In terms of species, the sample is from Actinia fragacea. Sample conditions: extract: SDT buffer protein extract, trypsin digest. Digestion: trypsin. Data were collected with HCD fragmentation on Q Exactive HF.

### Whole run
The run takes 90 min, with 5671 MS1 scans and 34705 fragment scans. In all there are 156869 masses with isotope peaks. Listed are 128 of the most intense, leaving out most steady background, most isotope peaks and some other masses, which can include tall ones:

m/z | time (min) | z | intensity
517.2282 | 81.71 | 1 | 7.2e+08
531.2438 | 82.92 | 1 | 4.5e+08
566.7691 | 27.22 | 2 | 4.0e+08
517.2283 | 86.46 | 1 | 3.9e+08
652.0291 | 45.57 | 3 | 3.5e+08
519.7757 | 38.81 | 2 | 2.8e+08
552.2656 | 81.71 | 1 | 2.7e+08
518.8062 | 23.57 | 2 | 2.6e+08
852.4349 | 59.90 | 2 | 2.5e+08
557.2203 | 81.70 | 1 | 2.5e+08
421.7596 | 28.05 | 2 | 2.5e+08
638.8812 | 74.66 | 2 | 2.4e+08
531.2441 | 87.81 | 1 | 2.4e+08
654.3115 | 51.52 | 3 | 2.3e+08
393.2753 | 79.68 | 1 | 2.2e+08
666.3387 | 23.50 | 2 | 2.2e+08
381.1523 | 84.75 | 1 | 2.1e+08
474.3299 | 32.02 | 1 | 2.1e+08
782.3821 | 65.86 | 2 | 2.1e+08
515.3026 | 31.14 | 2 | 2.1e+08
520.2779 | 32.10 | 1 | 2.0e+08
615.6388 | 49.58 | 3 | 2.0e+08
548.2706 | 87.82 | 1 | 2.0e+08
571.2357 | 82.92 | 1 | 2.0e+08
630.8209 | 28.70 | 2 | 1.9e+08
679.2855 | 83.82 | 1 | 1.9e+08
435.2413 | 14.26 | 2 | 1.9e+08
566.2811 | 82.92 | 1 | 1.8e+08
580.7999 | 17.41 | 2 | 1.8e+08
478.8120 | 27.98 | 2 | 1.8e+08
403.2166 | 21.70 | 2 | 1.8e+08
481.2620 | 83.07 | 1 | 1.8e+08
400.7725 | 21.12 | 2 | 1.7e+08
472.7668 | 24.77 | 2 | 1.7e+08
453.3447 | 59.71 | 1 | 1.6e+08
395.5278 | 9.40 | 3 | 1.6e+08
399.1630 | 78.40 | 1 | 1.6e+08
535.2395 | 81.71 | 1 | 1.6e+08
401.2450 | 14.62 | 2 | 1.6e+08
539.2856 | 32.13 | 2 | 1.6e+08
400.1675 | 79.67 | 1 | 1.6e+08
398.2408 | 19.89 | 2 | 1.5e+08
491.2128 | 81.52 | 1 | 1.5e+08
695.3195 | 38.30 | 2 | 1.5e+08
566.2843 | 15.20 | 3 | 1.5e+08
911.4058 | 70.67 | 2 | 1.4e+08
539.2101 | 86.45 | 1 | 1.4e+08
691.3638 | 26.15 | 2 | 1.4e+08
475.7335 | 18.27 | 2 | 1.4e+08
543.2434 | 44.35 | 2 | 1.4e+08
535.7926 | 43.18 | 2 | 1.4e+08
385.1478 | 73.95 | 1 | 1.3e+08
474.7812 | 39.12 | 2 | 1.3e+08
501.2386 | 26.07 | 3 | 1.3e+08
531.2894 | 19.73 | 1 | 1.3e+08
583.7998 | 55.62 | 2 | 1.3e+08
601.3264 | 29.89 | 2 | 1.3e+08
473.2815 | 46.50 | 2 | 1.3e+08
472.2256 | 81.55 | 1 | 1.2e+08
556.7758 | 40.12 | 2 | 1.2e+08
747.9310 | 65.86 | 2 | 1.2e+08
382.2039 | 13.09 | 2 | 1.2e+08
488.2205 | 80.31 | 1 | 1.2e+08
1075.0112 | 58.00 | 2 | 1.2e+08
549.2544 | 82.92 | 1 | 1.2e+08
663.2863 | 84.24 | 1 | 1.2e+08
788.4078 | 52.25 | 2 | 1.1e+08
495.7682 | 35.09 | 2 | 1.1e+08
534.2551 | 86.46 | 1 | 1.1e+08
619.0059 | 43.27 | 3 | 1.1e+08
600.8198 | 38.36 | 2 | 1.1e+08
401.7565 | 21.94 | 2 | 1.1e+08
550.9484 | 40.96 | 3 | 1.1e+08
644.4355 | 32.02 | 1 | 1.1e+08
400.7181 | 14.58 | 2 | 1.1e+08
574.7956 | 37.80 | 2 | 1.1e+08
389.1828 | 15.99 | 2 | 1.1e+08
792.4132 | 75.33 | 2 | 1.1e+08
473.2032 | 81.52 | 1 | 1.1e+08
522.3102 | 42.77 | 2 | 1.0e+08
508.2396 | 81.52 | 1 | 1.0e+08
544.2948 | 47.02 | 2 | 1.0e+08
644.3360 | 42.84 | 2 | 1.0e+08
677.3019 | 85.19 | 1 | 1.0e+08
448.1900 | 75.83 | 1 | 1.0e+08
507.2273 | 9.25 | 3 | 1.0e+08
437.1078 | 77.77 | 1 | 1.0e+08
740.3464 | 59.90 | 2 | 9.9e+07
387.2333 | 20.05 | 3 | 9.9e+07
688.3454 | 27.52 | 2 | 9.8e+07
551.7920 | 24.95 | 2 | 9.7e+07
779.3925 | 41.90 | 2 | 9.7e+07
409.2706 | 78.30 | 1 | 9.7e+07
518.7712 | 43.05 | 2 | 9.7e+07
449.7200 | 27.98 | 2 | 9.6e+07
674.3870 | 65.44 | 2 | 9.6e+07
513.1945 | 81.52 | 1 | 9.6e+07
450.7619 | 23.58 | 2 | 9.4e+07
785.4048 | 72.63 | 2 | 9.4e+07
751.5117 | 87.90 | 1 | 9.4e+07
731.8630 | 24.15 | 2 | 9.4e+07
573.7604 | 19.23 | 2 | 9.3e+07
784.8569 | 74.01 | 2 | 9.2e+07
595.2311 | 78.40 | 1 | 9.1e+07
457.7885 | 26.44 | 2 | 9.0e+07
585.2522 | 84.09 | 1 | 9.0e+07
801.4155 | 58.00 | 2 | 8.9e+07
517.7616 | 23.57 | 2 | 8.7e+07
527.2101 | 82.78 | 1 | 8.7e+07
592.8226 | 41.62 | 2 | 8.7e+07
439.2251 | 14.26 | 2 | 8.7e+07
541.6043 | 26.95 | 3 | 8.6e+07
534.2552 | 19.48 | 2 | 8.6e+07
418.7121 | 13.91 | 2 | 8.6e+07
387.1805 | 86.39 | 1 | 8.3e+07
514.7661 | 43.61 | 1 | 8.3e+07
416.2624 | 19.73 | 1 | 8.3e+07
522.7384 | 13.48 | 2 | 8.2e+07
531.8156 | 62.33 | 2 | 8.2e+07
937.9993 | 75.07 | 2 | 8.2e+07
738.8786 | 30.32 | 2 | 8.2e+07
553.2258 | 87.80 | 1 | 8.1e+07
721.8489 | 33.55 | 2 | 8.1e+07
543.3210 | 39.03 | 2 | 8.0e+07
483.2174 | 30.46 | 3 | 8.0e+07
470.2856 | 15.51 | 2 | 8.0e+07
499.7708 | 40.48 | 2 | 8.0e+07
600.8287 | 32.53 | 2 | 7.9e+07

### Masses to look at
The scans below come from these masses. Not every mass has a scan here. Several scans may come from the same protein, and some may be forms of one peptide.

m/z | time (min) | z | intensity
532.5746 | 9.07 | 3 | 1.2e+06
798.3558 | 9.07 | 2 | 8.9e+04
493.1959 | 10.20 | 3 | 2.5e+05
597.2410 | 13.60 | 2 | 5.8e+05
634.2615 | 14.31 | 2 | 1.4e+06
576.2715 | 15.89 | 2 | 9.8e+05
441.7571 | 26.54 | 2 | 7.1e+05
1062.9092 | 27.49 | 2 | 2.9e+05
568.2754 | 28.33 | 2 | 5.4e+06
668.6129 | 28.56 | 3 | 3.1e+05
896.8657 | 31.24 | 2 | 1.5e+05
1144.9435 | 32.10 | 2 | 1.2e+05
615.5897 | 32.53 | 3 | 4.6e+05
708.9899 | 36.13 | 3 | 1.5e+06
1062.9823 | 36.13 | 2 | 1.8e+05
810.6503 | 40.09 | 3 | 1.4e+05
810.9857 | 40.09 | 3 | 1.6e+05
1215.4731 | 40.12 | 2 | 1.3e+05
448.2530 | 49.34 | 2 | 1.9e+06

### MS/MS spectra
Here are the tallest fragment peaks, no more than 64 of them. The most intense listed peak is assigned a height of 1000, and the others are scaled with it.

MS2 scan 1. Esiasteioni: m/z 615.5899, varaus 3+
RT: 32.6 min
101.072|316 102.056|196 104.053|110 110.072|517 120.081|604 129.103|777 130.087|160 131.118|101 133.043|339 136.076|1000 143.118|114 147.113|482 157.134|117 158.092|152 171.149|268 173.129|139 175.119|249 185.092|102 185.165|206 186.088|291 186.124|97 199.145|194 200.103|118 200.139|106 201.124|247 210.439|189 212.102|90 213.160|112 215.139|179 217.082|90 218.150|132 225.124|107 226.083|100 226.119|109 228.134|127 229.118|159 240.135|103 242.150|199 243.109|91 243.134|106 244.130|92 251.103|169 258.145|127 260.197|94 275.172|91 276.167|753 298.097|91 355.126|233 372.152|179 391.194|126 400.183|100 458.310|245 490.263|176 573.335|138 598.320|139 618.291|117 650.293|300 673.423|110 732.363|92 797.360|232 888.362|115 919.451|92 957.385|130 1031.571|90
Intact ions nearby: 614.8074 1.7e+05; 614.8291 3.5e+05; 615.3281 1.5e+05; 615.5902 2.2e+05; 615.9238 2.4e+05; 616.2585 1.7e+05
Best match: IQC(+57.02)HEGYC(+57.02)FC(+57.02)VDTR
Confidence in the match: 99%
Labelled peaks:
101.07  imm. Q
102.06  imm. E
110.07  imm. H
120.08  imm. F
133.04  imm. C(cam)
136.08  imm. Y
158.09  y1-17
175.12  y1
225.12  b2-17
242.15  b2
276.17  y2
391.19  y3
490.26  y4
650.29  y5
797.36  y6
888.36  b7
957.39  y7

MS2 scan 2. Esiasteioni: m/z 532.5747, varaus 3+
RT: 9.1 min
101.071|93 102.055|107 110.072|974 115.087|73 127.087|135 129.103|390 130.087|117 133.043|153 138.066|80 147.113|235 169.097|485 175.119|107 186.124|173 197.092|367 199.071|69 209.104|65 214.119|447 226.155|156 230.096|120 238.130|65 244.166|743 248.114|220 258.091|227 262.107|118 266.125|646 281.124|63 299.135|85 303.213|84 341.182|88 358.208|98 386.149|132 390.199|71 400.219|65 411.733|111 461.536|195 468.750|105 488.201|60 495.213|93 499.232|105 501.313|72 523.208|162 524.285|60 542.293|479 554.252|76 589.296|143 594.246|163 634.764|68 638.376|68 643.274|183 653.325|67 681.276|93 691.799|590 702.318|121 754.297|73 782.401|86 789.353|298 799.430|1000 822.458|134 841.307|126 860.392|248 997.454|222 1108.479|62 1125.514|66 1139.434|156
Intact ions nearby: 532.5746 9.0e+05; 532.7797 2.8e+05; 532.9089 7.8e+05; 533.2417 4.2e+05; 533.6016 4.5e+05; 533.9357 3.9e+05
Best match: VNPC(+57.02)QHASC(+57.02)PSNPK
Confidence in the match: 99%
Labelled peaks:
101.07  imm. Q
110.07  imm. H
129.10  y1-18
130.09  y1-17
133.04  imm. C(cam)
147.11  y1
186.12  a2
197.09  b2-17
209.10  internal HA
214.12  b2
226.16  y2-18
230.10  internal PC(+57.02)-28
238.13  internal QH-28
244.17  y2
258.09  internal PC(+57.02)
266.13  internal QH
281.12  internal PSN-18
299.14  internal PSN
341.18  y3-17
358.21  y3
386.15  internal PC(+57.02)Q
461.54  y12^3+
499.23  y9^2+
523.21  internal PC(+57.02)QH
524.29  y5-18
542.29  y5
554.25  y10-18^2+
594.25  internal PC(+57.02)QHA
634.76  y11-17^2+
643.27  y11^2+
681.28  internal PC(+57.02)QHAS
691.80  y12^2+
702.32  y6
789.35  y7
860.39  y8
997.45  y9
1108.48  y10-17
1125.51  y10

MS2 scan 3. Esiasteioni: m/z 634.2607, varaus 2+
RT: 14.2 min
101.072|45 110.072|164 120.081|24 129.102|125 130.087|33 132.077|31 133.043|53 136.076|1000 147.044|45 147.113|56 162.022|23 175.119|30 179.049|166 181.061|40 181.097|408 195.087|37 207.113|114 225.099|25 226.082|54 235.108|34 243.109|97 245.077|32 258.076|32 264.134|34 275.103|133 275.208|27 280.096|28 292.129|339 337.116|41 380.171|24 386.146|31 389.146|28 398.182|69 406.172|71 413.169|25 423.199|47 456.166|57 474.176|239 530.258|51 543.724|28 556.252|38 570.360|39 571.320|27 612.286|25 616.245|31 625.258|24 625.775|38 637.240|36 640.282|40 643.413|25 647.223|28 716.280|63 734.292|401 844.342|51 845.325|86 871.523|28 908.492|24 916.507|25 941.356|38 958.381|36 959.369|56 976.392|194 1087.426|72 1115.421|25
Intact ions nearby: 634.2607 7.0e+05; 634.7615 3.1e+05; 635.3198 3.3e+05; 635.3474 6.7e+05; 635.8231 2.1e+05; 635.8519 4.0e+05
Best match: YQNQPYHGTC(+57.02)
Confidence in the match: 99%
Labelled peaks:
101.07  imm. Q
110.07  imm. H
133.04  imm. C(cam)
136.08  imm. Y
179.05  y1
195.09  internal HG
243.11  internal QN
264.13  a2
275.10  b2-17
280.10  y2
292.13  b2
337.12  y3
389.15  b3-17
398.18  internal PYH
406.17  b3
456.17  y4-18
474.18  y4
543.72  y9-18^2+
556.25  internal PYHGT
625.26  precursor-18^2+
637.24  y5
716.28  y6-18
734.29  y6
844.34  y7-18
845.33  y7-17
958.38  y8-18
959.37  y8-17
976.39  y8
1087.43  y9-17

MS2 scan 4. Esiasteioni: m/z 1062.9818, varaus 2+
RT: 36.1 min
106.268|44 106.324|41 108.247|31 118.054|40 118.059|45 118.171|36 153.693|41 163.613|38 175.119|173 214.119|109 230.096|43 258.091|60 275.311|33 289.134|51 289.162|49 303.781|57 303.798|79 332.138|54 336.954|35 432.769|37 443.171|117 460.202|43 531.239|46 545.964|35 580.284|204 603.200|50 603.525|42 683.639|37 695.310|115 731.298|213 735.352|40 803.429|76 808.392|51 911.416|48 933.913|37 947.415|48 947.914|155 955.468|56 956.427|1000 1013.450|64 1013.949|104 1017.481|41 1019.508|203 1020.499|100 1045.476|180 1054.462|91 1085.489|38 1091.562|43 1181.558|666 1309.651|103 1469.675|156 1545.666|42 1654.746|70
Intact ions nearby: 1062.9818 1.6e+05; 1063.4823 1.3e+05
Best match: VNPC(+57.02)GQC(+57.02)KPEFLDQYNR
Confidence in the match: 99%
Labelled peaks:
175.12  y1
214.12  b2
230.10  internal PC(+57.02)-28
258.09  internal PC(+57.02)
289.13  internal C(+57.02)K
289.16  y2
443.17  internal PC(+57.02)GQ
580.28  y4
603.20  internal PC(+57.02)GQC(+57.02)
695.31  y5
731.30  internal PC(+57.02)GQC(+57.02)K
735.35  y11^2+
808.39  y6
947.42  y15-18^2+
947.91  y15-17^2+
955.47  y7
956.43  y15^2+
1013.45  y16^2+
1013.95  y16^2+ M+1
1054.46  precursor-17^2+
1181.56  y9
1309.65  y10
1469.68  y11
1545.67  b13
1654.75  y13

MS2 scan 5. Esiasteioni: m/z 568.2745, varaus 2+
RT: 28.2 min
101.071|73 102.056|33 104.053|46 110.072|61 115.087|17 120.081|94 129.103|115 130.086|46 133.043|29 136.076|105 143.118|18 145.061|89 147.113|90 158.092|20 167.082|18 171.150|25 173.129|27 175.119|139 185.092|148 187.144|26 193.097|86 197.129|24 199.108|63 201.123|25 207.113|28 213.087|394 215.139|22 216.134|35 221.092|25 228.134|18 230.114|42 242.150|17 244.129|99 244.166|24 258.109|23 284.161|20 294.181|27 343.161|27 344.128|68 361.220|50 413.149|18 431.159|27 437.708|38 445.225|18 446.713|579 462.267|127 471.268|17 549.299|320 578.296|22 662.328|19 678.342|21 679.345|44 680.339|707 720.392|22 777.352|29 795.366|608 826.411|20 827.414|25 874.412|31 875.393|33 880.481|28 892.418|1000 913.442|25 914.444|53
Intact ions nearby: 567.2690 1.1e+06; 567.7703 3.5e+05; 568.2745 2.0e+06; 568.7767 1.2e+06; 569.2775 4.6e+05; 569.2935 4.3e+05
Best match: SGVPDMSTSVR
Confidence in the match: 99%
Labelled peaks:
104.05  imm. M
145.06  b2
158.09  y1-17
175.12  y1
185.09  internal PD-28
197.13  internal VP
213.09  internal PD
216.13  a3
244.13  b3
344.13  internal PDM
361.22  y3
431.16  internal PDMS
437.71  y8-18^2+
446.71  y8^2+
462.27  y4
549.30  y5
662.33  y6-18
680.34  y6
777.35  y7-18
795.37  y7
874.41  y8-18
875.39  y8-17
892.42  y8

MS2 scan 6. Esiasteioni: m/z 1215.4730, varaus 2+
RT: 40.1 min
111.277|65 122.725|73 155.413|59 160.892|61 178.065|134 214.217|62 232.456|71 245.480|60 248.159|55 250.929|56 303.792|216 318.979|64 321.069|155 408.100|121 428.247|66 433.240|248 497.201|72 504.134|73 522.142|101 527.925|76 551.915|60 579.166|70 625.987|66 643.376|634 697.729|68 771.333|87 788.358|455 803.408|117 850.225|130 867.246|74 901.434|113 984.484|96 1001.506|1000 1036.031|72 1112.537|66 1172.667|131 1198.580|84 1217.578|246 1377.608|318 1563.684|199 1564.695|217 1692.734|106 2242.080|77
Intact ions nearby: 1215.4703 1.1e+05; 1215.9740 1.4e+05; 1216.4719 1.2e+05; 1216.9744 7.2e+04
Best match: C(+57.02)C(+57.02)SNGC(+57.02)GAWC(+57.02)SEPTC(+57.02)PLGQTK
Confidence in the match: 99%
Labelled peaks:
248.16  y2
321.07  b2
408.10  b3
433.24  y4
504.13  b4-18
522.14  b4
579.17  b5
643.38  y6
803.41  y7
850.23  b8-17
867.25  b8
984.48  y9-17
1001.51  y9
1112.54  y10-18
1217.58  y11
1377.61  y12
1563.68  y13
1564.70  y13 M+1

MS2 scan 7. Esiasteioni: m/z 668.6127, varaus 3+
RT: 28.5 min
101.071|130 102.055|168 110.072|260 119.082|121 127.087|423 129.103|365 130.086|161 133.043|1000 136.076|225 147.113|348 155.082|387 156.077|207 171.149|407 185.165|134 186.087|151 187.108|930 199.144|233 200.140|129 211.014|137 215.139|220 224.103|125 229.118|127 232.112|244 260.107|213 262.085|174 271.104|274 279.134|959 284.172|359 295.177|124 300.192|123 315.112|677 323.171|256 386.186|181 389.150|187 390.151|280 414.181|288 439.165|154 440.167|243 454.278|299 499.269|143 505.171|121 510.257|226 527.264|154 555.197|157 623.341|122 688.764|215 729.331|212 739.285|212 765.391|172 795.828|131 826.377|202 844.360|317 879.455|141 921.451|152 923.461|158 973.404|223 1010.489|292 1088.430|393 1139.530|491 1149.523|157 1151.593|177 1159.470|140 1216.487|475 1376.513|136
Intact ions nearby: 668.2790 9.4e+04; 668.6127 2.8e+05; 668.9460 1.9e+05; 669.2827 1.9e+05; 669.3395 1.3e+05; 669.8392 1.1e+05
Best match: GPC(+57.02)VITC(+57.02)GADEDC(+57.02)DGIHK
Confidence in the match: 99%
Labelled peaks:
102.06  imm. E
110.07  imm. H
127.09  a2
129.10  y1-18
130.09  y1-17
133.04  imm. C(cam)
147.11  y1
155.08  b2
284.17  y2
315.11  b3
386.19  a4
414.18  b4
454.28  y4
499.27  a5
527.26  b5
688.76  y12^2+
729.33  y6
739.29  y13^2+
795.83  y14^2+
844.36  y7
973.40  y8
1088.43  y9
1159.47  y10
1216.49  y11
1376.51  y12

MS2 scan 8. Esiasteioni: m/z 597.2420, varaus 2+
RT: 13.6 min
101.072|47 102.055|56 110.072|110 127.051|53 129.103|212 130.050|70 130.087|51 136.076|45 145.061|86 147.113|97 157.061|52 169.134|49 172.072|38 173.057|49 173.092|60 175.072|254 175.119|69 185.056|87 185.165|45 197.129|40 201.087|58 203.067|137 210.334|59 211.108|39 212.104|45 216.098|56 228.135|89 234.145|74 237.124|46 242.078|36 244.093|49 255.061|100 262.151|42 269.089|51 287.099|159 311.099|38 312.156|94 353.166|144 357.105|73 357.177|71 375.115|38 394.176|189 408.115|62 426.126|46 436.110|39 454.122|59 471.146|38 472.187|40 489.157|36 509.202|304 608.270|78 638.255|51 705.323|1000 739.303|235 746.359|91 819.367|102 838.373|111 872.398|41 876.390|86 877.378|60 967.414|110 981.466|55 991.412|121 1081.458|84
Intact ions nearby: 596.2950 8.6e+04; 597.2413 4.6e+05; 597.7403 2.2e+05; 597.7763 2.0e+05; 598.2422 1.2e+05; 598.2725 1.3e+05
Best match: DSN(+0.98)GNPVDC(+57.02)SK
Confidence in the match: 98%
Labelled peaks:
129.10  y1-18
130.09  y1-17
145.06  internal N(+0.98)G-28
147.11  y1
169.13  internal PV-28
172.07  internal GN
173.06  internal N(+0.98)G
175.07  a2
185.06  b2-18
197.13  internal PV
203.07  b2
212.10  internal NP
234.15  y2
287.10  internal N(+0.98)GN
312.16  internal PVD
353.17  y6^2+
357.11  b4-18
375.12  b4
394.18  y3
471.15  b5-18
472.19  internal PVDC(+57.02)
489.16  b5
509.20  y4
608.27  y5
705.32  y6
819.37  y7
876.39  y8
991.41  y9

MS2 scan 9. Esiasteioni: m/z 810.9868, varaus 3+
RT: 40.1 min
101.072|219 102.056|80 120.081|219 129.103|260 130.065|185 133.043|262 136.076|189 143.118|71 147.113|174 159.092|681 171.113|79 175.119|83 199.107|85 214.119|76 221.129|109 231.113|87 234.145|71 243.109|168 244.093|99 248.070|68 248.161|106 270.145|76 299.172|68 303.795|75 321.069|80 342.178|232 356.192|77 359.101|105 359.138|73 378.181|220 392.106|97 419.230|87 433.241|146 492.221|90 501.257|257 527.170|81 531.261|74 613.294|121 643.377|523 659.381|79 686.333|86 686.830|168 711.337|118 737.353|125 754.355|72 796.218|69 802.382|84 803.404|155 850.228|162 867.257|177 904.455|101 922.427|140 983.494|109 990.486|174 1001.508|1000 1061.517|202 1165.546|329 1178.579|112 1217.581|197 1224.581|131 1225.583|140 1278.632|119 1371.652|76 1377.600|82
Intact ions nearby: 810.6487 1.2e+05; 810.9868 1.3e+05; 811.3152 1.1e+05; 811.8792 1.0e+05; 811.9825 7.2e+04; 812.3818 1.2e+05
Best match: C(+57.02)C(+57.02)SNGC(+57.02)GAWC(+57.02)SEPTC(+57.02)PLGQTK at M+1
Confidence in the match: 99%
Labelled peaks:
101.07  imm. Q
102.06  imm. E
129.10  y1-18
133.04  a1
143.12  internal LG-28
147.11  y1
159.09  imm. W
171.11  internal LG
199.11  internal PT
248.07  internal C(+57.02)S
248.16  y2
299.17  internal LGQ
321.07  b2
359.14  internal PTC(+57.02)
433.24  y4
501.26  y9^2+
643.38  y6
796.22  b7
803.40  y7
850.23  b8-17
867.26  b8
904.46  y8
983.49  y9-18
1001.51  y9
1217.58  y11

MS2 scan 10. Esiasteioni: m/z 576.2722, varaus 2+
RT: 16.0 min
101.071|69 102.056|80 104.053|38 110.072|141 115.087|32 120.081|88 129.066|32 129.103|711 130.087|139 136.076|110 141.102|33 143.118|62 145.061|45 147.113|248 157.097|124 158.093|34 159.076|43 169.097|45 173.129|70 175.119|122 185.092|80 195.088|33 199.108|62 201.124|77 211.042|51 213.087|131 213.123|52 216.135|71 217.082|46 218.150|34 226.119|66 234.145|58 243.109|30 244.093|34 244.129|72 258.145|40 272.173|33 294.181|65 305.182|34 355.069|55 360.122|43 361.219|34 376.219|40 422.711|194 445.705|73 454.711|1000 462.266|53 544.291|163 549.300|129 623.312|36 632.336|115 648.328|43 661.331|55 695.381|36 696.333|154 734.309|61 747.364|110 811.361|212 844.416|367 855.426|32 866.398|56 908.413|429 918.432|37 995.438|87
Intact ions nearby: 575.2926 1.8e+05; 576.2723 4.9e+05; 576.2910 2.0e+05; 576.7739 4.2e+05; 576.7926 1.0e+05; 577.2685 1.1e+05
Compared with scan 5, this peptide measures about 16.00 Da heavier. The peaks in common include scan 5's b2, b3, y1, y3, y4 and y5. Moved by the same mass, divided by the ion's charge: that scan's y6 to 696.33, y7 to 811.36, y8 to 908.41, y8^2+ to 454.71.
Best match: SGVPDM(+15.99)STSVR
Confidence in the match: 99%
Labelled peaks:
104.05  imm. M
145.06  b2
158.09  y1-17
175.12  y1
216.14  a3
226.12  b3-18
244.13  b3
360.12  internal PDM(+15.99)
361.22  y3
422.71  y8-64^2+
445.71  y8-18^2+
454.71  y8^2+
462.27  y4
549.30  y5
632.34  y6-64
696.33  y6
747.36  y7-64
811.36  y7
844.42  y8-64
908.41  y8

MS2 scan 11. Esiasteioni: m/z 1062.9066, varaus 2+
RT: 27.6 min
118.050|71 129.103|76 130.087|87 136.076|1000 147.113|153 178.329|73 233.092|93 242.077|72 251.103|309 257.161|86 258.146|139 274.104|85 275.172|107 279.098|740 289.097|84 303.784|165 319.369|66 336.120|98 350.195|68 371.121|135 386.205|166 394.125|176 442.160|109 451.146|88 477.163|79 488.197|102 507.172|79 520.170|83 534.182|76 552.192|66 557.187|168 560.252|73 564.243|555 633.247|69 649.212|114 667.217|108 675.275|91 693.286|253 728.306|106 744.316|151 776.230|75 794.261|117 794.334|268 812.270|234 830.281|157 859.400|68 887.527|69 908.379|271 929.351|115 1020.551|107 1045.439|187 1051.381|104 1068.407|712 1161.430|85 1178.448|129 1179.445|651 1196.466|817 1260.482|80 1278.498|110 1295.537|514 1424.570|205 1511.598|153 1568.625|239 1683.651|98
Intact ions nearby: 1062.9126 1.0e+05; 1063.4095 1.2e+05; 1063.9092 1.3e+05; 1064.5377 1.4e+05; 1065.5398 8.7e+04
Best match: YDYDGSEVQC(+57.02)NTEC(+57.02)EQK
Confidence in the match: 99%
Labelled peaks:
129.10  y1-18
130.09  y1-17
136.08  imm. Y
147.11  y1
251.10  a2
257.16  y2-18
258.15  y2-17
274.10  internal GSE
275.17  y2
279.10  b2
289.10  internal QC(+57.02)
336.12  internal YDG
386.21  y3-18
394.13  internal DYD
442.16  b3
451.15  internal DYDG
520.17  internal TEC(+57.02)E
557.19  b4
564.24  y4
675.28  y5-18
693.29  y5
794.33  y6
812.27  b7-18
830.28  b7
908.38  y7
929.35  b8
1051.38  y8-17
1068.41  y8
1178.45  y9-18
1179.45  y9-17
1196.47  y9
1278.50  y10-17
1295.54  y10
1424.57  y11
1511.60  y12
1568.63  y13
1683.65  y14

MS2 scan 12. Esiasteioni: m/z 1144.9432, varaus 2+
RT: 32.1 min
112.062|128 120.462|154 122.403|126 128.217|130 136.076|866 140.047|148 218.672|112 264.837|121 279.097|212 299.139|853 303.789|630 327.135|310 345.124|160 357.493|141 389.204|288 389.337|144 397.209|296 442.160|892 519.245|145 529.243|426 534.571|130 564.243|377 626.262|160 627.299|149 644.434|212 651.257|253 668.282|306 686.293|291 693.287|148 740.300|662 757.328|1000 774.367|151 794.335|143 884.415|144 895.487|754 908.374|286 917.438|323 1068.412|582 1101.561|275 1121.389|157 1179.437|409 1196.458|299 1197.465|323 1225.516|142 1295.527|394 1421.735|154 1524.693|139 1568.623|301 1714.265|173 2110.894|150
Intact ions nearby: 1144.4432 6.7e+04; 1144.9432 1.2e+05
Best match: YYDYDGSEVQC(+57.02)NTEC(+57.02)EQK at M+1
Confidence in the match: 99%
Labelled peaks:
136.08  imm. Y
299.14  a2
327.14  b2
442.16  b3
564.24  y4
693.29  y5
794.34  y6
908.37  y7
1068.41  y8
1179.44  y9-17
1196.46  y9
1197.47  y9 M+1
1295.53  y10
1568.62  y13

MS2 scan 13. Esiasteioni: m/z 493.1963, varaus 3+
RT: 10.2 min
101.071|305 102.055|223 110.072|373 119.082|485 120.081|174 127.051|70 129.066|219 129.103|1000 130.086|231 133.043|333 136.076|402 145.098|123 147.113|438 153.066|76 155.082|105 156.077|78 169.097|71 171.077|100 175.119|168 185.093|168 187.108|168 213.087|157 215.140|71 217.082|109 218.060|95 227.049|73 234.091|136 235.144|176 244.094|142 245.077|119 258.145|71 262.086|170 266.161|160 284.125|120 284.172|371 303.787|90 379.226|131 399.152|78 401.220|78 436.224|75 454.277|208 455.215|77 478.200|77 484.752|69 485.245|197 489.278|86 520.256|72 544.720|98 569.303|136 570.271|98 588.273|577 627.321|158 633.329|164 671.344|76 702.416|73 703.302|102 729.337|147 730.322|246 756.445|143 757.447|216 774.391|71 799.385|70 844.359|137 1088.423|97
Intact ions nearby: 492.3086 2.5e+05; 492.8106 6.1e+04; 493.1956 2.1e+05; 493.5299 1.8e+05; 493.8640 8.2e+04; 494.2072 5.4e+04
Compared with scan 7, the neutral mass is about 526.25 Da lighter. The peaks in common include that scan's y1, y2, y4, y6, y7 and y9.
Best match: TC(+57.02)GADEDC(+57.02)DGIHK
Confidence in the match: 99%
Labelled peaks:
102.06  imm. E
110.07  imm. H
129.10  y1-18
130.09  y1-17
133.04  imm. C(cam)
147.11  y1
234.09  a2
244.09  internal GAD
262.09  b2
266.16  y2-18
284.17  y2
454.28  y4
478.20  y8-18^2+
544.72  y9^2+
569.30  y5
729.34  y6
844.36  y7
1088.42  y9

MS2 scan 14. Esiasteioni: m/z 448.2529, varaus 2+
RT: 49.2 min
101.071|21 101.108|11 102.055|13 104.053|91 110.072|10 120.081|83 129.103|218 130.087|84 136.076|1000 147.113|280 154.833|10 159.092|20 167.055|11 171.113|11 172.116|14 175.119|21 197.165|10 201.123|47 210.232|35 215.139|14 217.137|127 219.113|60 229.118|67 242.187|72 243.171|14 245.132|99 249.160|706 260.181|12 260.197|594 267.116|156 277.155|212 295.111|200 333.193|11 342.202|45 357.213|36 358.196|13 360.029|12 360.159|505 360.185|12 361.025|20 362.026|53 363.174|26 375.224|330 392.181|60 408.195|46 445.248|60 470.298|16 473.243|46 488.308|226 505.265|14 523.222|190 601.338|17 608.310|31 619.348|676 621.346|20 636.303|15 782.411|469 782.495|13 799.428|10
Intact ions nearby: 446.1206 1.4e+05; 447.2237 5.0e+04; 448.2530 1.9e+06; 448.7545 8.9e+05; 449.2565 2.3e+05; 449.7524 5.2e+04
Best match: YIDMLLK
Confidence in the match: 85%
Labelled peaks:
101.11  imm. K
104.05  imm. M
129.10  y1-18
130.09  y1-17
136.08  imm. Y
147.11  y1
201.12  internal ID-28
217.14  internal ML-28
229.12  internal ID
242.19  y2-18
243.17  y2-17
245.13  internal ML
249.16  a2
260.20  y2
277.16  b2
360.16  internal IDM
392.18  b3
473.24  internal IDML
523.22  b4
601.34  y5-18
608.31  a5
619.35  y5
636.30  b5

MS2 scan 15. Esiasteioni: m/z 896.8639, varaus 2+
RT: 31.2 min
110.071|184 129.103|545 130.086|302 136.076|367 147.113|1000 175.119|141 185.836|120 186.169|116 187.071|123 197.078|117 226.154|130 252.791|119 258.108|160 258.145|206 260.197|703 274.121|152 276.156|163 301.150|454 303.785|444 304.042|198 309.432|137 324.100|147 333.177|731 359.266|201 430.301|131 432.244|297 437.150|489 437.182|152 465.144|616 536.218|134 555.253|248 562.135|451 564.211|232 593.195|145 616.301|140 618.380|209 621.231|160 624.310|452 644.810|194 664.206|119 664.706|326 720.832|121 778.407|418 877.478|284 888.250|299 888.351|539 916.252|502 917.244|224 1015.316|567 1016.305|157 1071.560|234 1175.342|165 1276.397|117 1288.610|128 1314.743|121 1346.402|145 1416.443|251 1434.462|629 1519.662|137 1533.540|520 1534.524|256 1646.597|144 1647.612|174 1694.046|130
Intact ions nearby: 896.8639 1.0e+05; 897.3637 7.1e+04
Best match: C(+39.99)C(+57.02)SNGC(+57.02)GHVC(+57.02)TSAVLK
Confidence in the match: 90%
Labelled peaks:
110.07  imm. H
129.10  y1-18
130.09  y1-17
147.11  y1
258.15  internal SAV
260.20  y2
304.04  b2
359.27  y3
430.30  y4
562.14  b5
616.30  y11^2+
618.38  y6
644.81  y12^2+
778.41  y7
877.48  y8
888.25  a8
888.35  precursor-17^2+
916.25  b8
1015.32  b9
1071.56  y10
1175.34  b10
1276.40  b11
1288.61  y12
1346.40  b12-17
1416.44  b13-18
1434.46  b13
1533.54  b14
1646.60  b15
1647.61  b15 M+1

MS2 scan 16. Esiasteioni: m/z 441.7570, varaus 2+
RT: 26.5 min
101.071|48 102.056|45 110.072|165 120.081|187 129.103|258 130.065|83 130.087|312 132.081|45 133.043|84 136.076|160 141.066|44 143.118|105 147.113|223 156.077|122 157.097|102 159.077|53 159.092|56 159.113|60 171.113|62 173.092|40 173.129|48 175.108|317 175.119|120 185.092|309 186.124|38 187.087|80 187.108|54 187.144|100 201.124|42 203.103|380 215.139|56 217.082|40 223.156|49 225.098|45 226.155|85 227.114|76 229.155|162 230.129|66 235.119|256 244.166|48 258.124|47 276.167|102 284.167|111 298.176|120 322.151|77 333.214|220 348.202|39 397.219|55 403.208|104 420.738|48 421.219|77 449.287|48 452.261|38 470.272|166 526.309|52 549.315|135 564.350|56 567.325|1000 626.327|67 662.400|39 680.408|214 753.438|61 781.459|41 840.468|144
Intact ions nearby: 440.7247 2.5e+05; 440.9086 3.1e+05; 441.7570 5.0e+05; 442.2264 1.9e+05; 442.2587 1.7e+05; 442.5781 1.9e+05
Best match: TTIPHSVK
Confidence in the match: 99%
Labelled peaks:
110.07  imm. H
129.10  y1-18
130.09  y1-17
147.11  y1
159.11  internal SV-28
175.11  a2
185.09  b2-18
187.11  internal SV
187.14  internal TI-28
203.10  b2
215.14  internal TI
225.10  internal HS
229.16  y2-17
235.12  internal PH
284.17  y5^2+
298.18  b3-18
322.15  internal PHS
333.21  y3
348.20  internal IPH
421.22  internal PHSV
452.26  y4-18
470.27  y4
549.32  y5-18
567.33  y5
662.40  y6-18
680.41  y6
781.46  y7

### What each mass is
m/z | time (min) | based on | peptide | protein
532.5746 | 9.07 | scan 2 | VNPC(+57.02)QHASC(+57.02)PSNPK | Uncharacterized protein LOC116299336 (A0A6P8I9C2)
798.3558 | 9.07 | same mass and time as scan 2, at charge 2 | VNPC(+57.02)QHASC(+57.02)PSNPK | Uncharacterized protein LOC116299336 (A0A6P8I9C2)
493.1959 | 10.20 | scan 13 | TC(+57.02)GADEDC(+57.02)DGIHK | Uncharacterized protein LOC116299336 (A0A6P8I9C2)
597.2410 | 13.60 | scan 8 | DSN(+0.98)GNPVDC(+57.02)SK | Uncharacterized protein LOC116299336 (A0A6P8I9C2)
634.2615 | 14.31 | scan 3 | YQNQPYHGTC(+57.02) | Four and a half LIM domains protein 2-like (A0A6P8IAU5)
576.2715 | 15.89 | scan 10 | SGVPDM(+15.99)STSVR | Uncharacterized protein LOC116299336 (A0A6P8I9C2)
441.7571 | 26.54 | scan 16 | TTIPHSVK | Uncharacterized protein LOC116289187 (A0A6P8H6A5)
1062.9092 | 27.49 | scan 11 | YDYDGSEVQC(+57.02)NTEC(+57.02)EQK | Uncharacterized protein LOC116299336 (A0A6P8I9C2)
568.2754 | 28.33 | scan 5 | SGVPDMSTSVR | Uncharacterized protein LOC116299336 (A0A6P8I9C2)
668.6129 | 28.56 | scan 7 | GPC(+57.02)VITC(+57.02)GADEDC(+57.02)DGIHK | Uncharacterized protein LOC116299336 (A0A6P8I9C2)
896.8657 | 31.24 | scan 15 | C(+39.99)C(+57.02)SNGC(+57.02)GHVC(+57.02)TSAVLK | Uncharacterized protein LOC116299336 (A0A6P8I9C2)
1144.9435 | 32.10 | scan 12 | YYDYDGSEVQC(+57.02)NTEC(+57.02)EQK at M+1 | Uncharacterized protein LOC116299336 (A0A6P8I9C2)
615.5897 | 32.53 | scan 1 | IQC(+57.02)HEGYC(+57.02)FC(+57.02)VDTR | Uncharacterized protein LOC116299336 (A0A6P8I9C2)
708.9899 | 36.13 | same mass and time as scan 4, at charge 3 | VNPC(+57.02)GQC(+57.02)KPEFLDQYNR | Uncharacterized protein LOC116299336 (A0A6P8I9C2)
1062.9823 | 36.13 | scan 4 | VNPC(+57.02)GQC(+57.02)KPEFLDQYNR | Uncharacterized protein LOC116299336 (A0A6P8I9C2)
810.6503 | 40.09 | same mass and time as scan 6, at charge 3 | C(+57.02)C(+57.02)SNGC(+57.02)GAWC(+57.02)SEPTC(+57.02)PLGQTK | Uncharacterized protein LOC116299336 (A0A6P8I9C2)
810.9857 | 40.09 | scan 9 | C(+57.02)C(+57.02)SNGC(+57.02)GAWC(+57.02)SEPTC(+57.02)PLGQTK at M+1 | Uncharacterized protein LOC116299336 (A0A6P8I9C2)
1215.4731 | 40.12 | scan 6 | C(+57.02)C(+57.02)SNGC(+57.02)GAWC(+57.02)SEPTC(+57.02)PLGQTK | Uncharacterized protein LOC116299336 (A0A6P8I9C2)
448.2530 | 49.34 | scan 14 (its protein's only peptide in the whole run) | YIDMLLK | guanylate cyclase (A0A6P8ITT8) (rests on one peptide)

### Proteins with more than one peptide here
- Scans 1, 2, 4, 5, 6, 7, 8, 9, 10, 11, 12, 13 and 15: 11 peptides of Uncharacterized protein LOC116299336 (LOC116299336, A0A6P8I9C2, Actinia tenebrosa). These scans cover residues 42-80, 161-185, 290-306, 611-621, 821-836, 897-910 and 1059-1076 of its 1321 residues.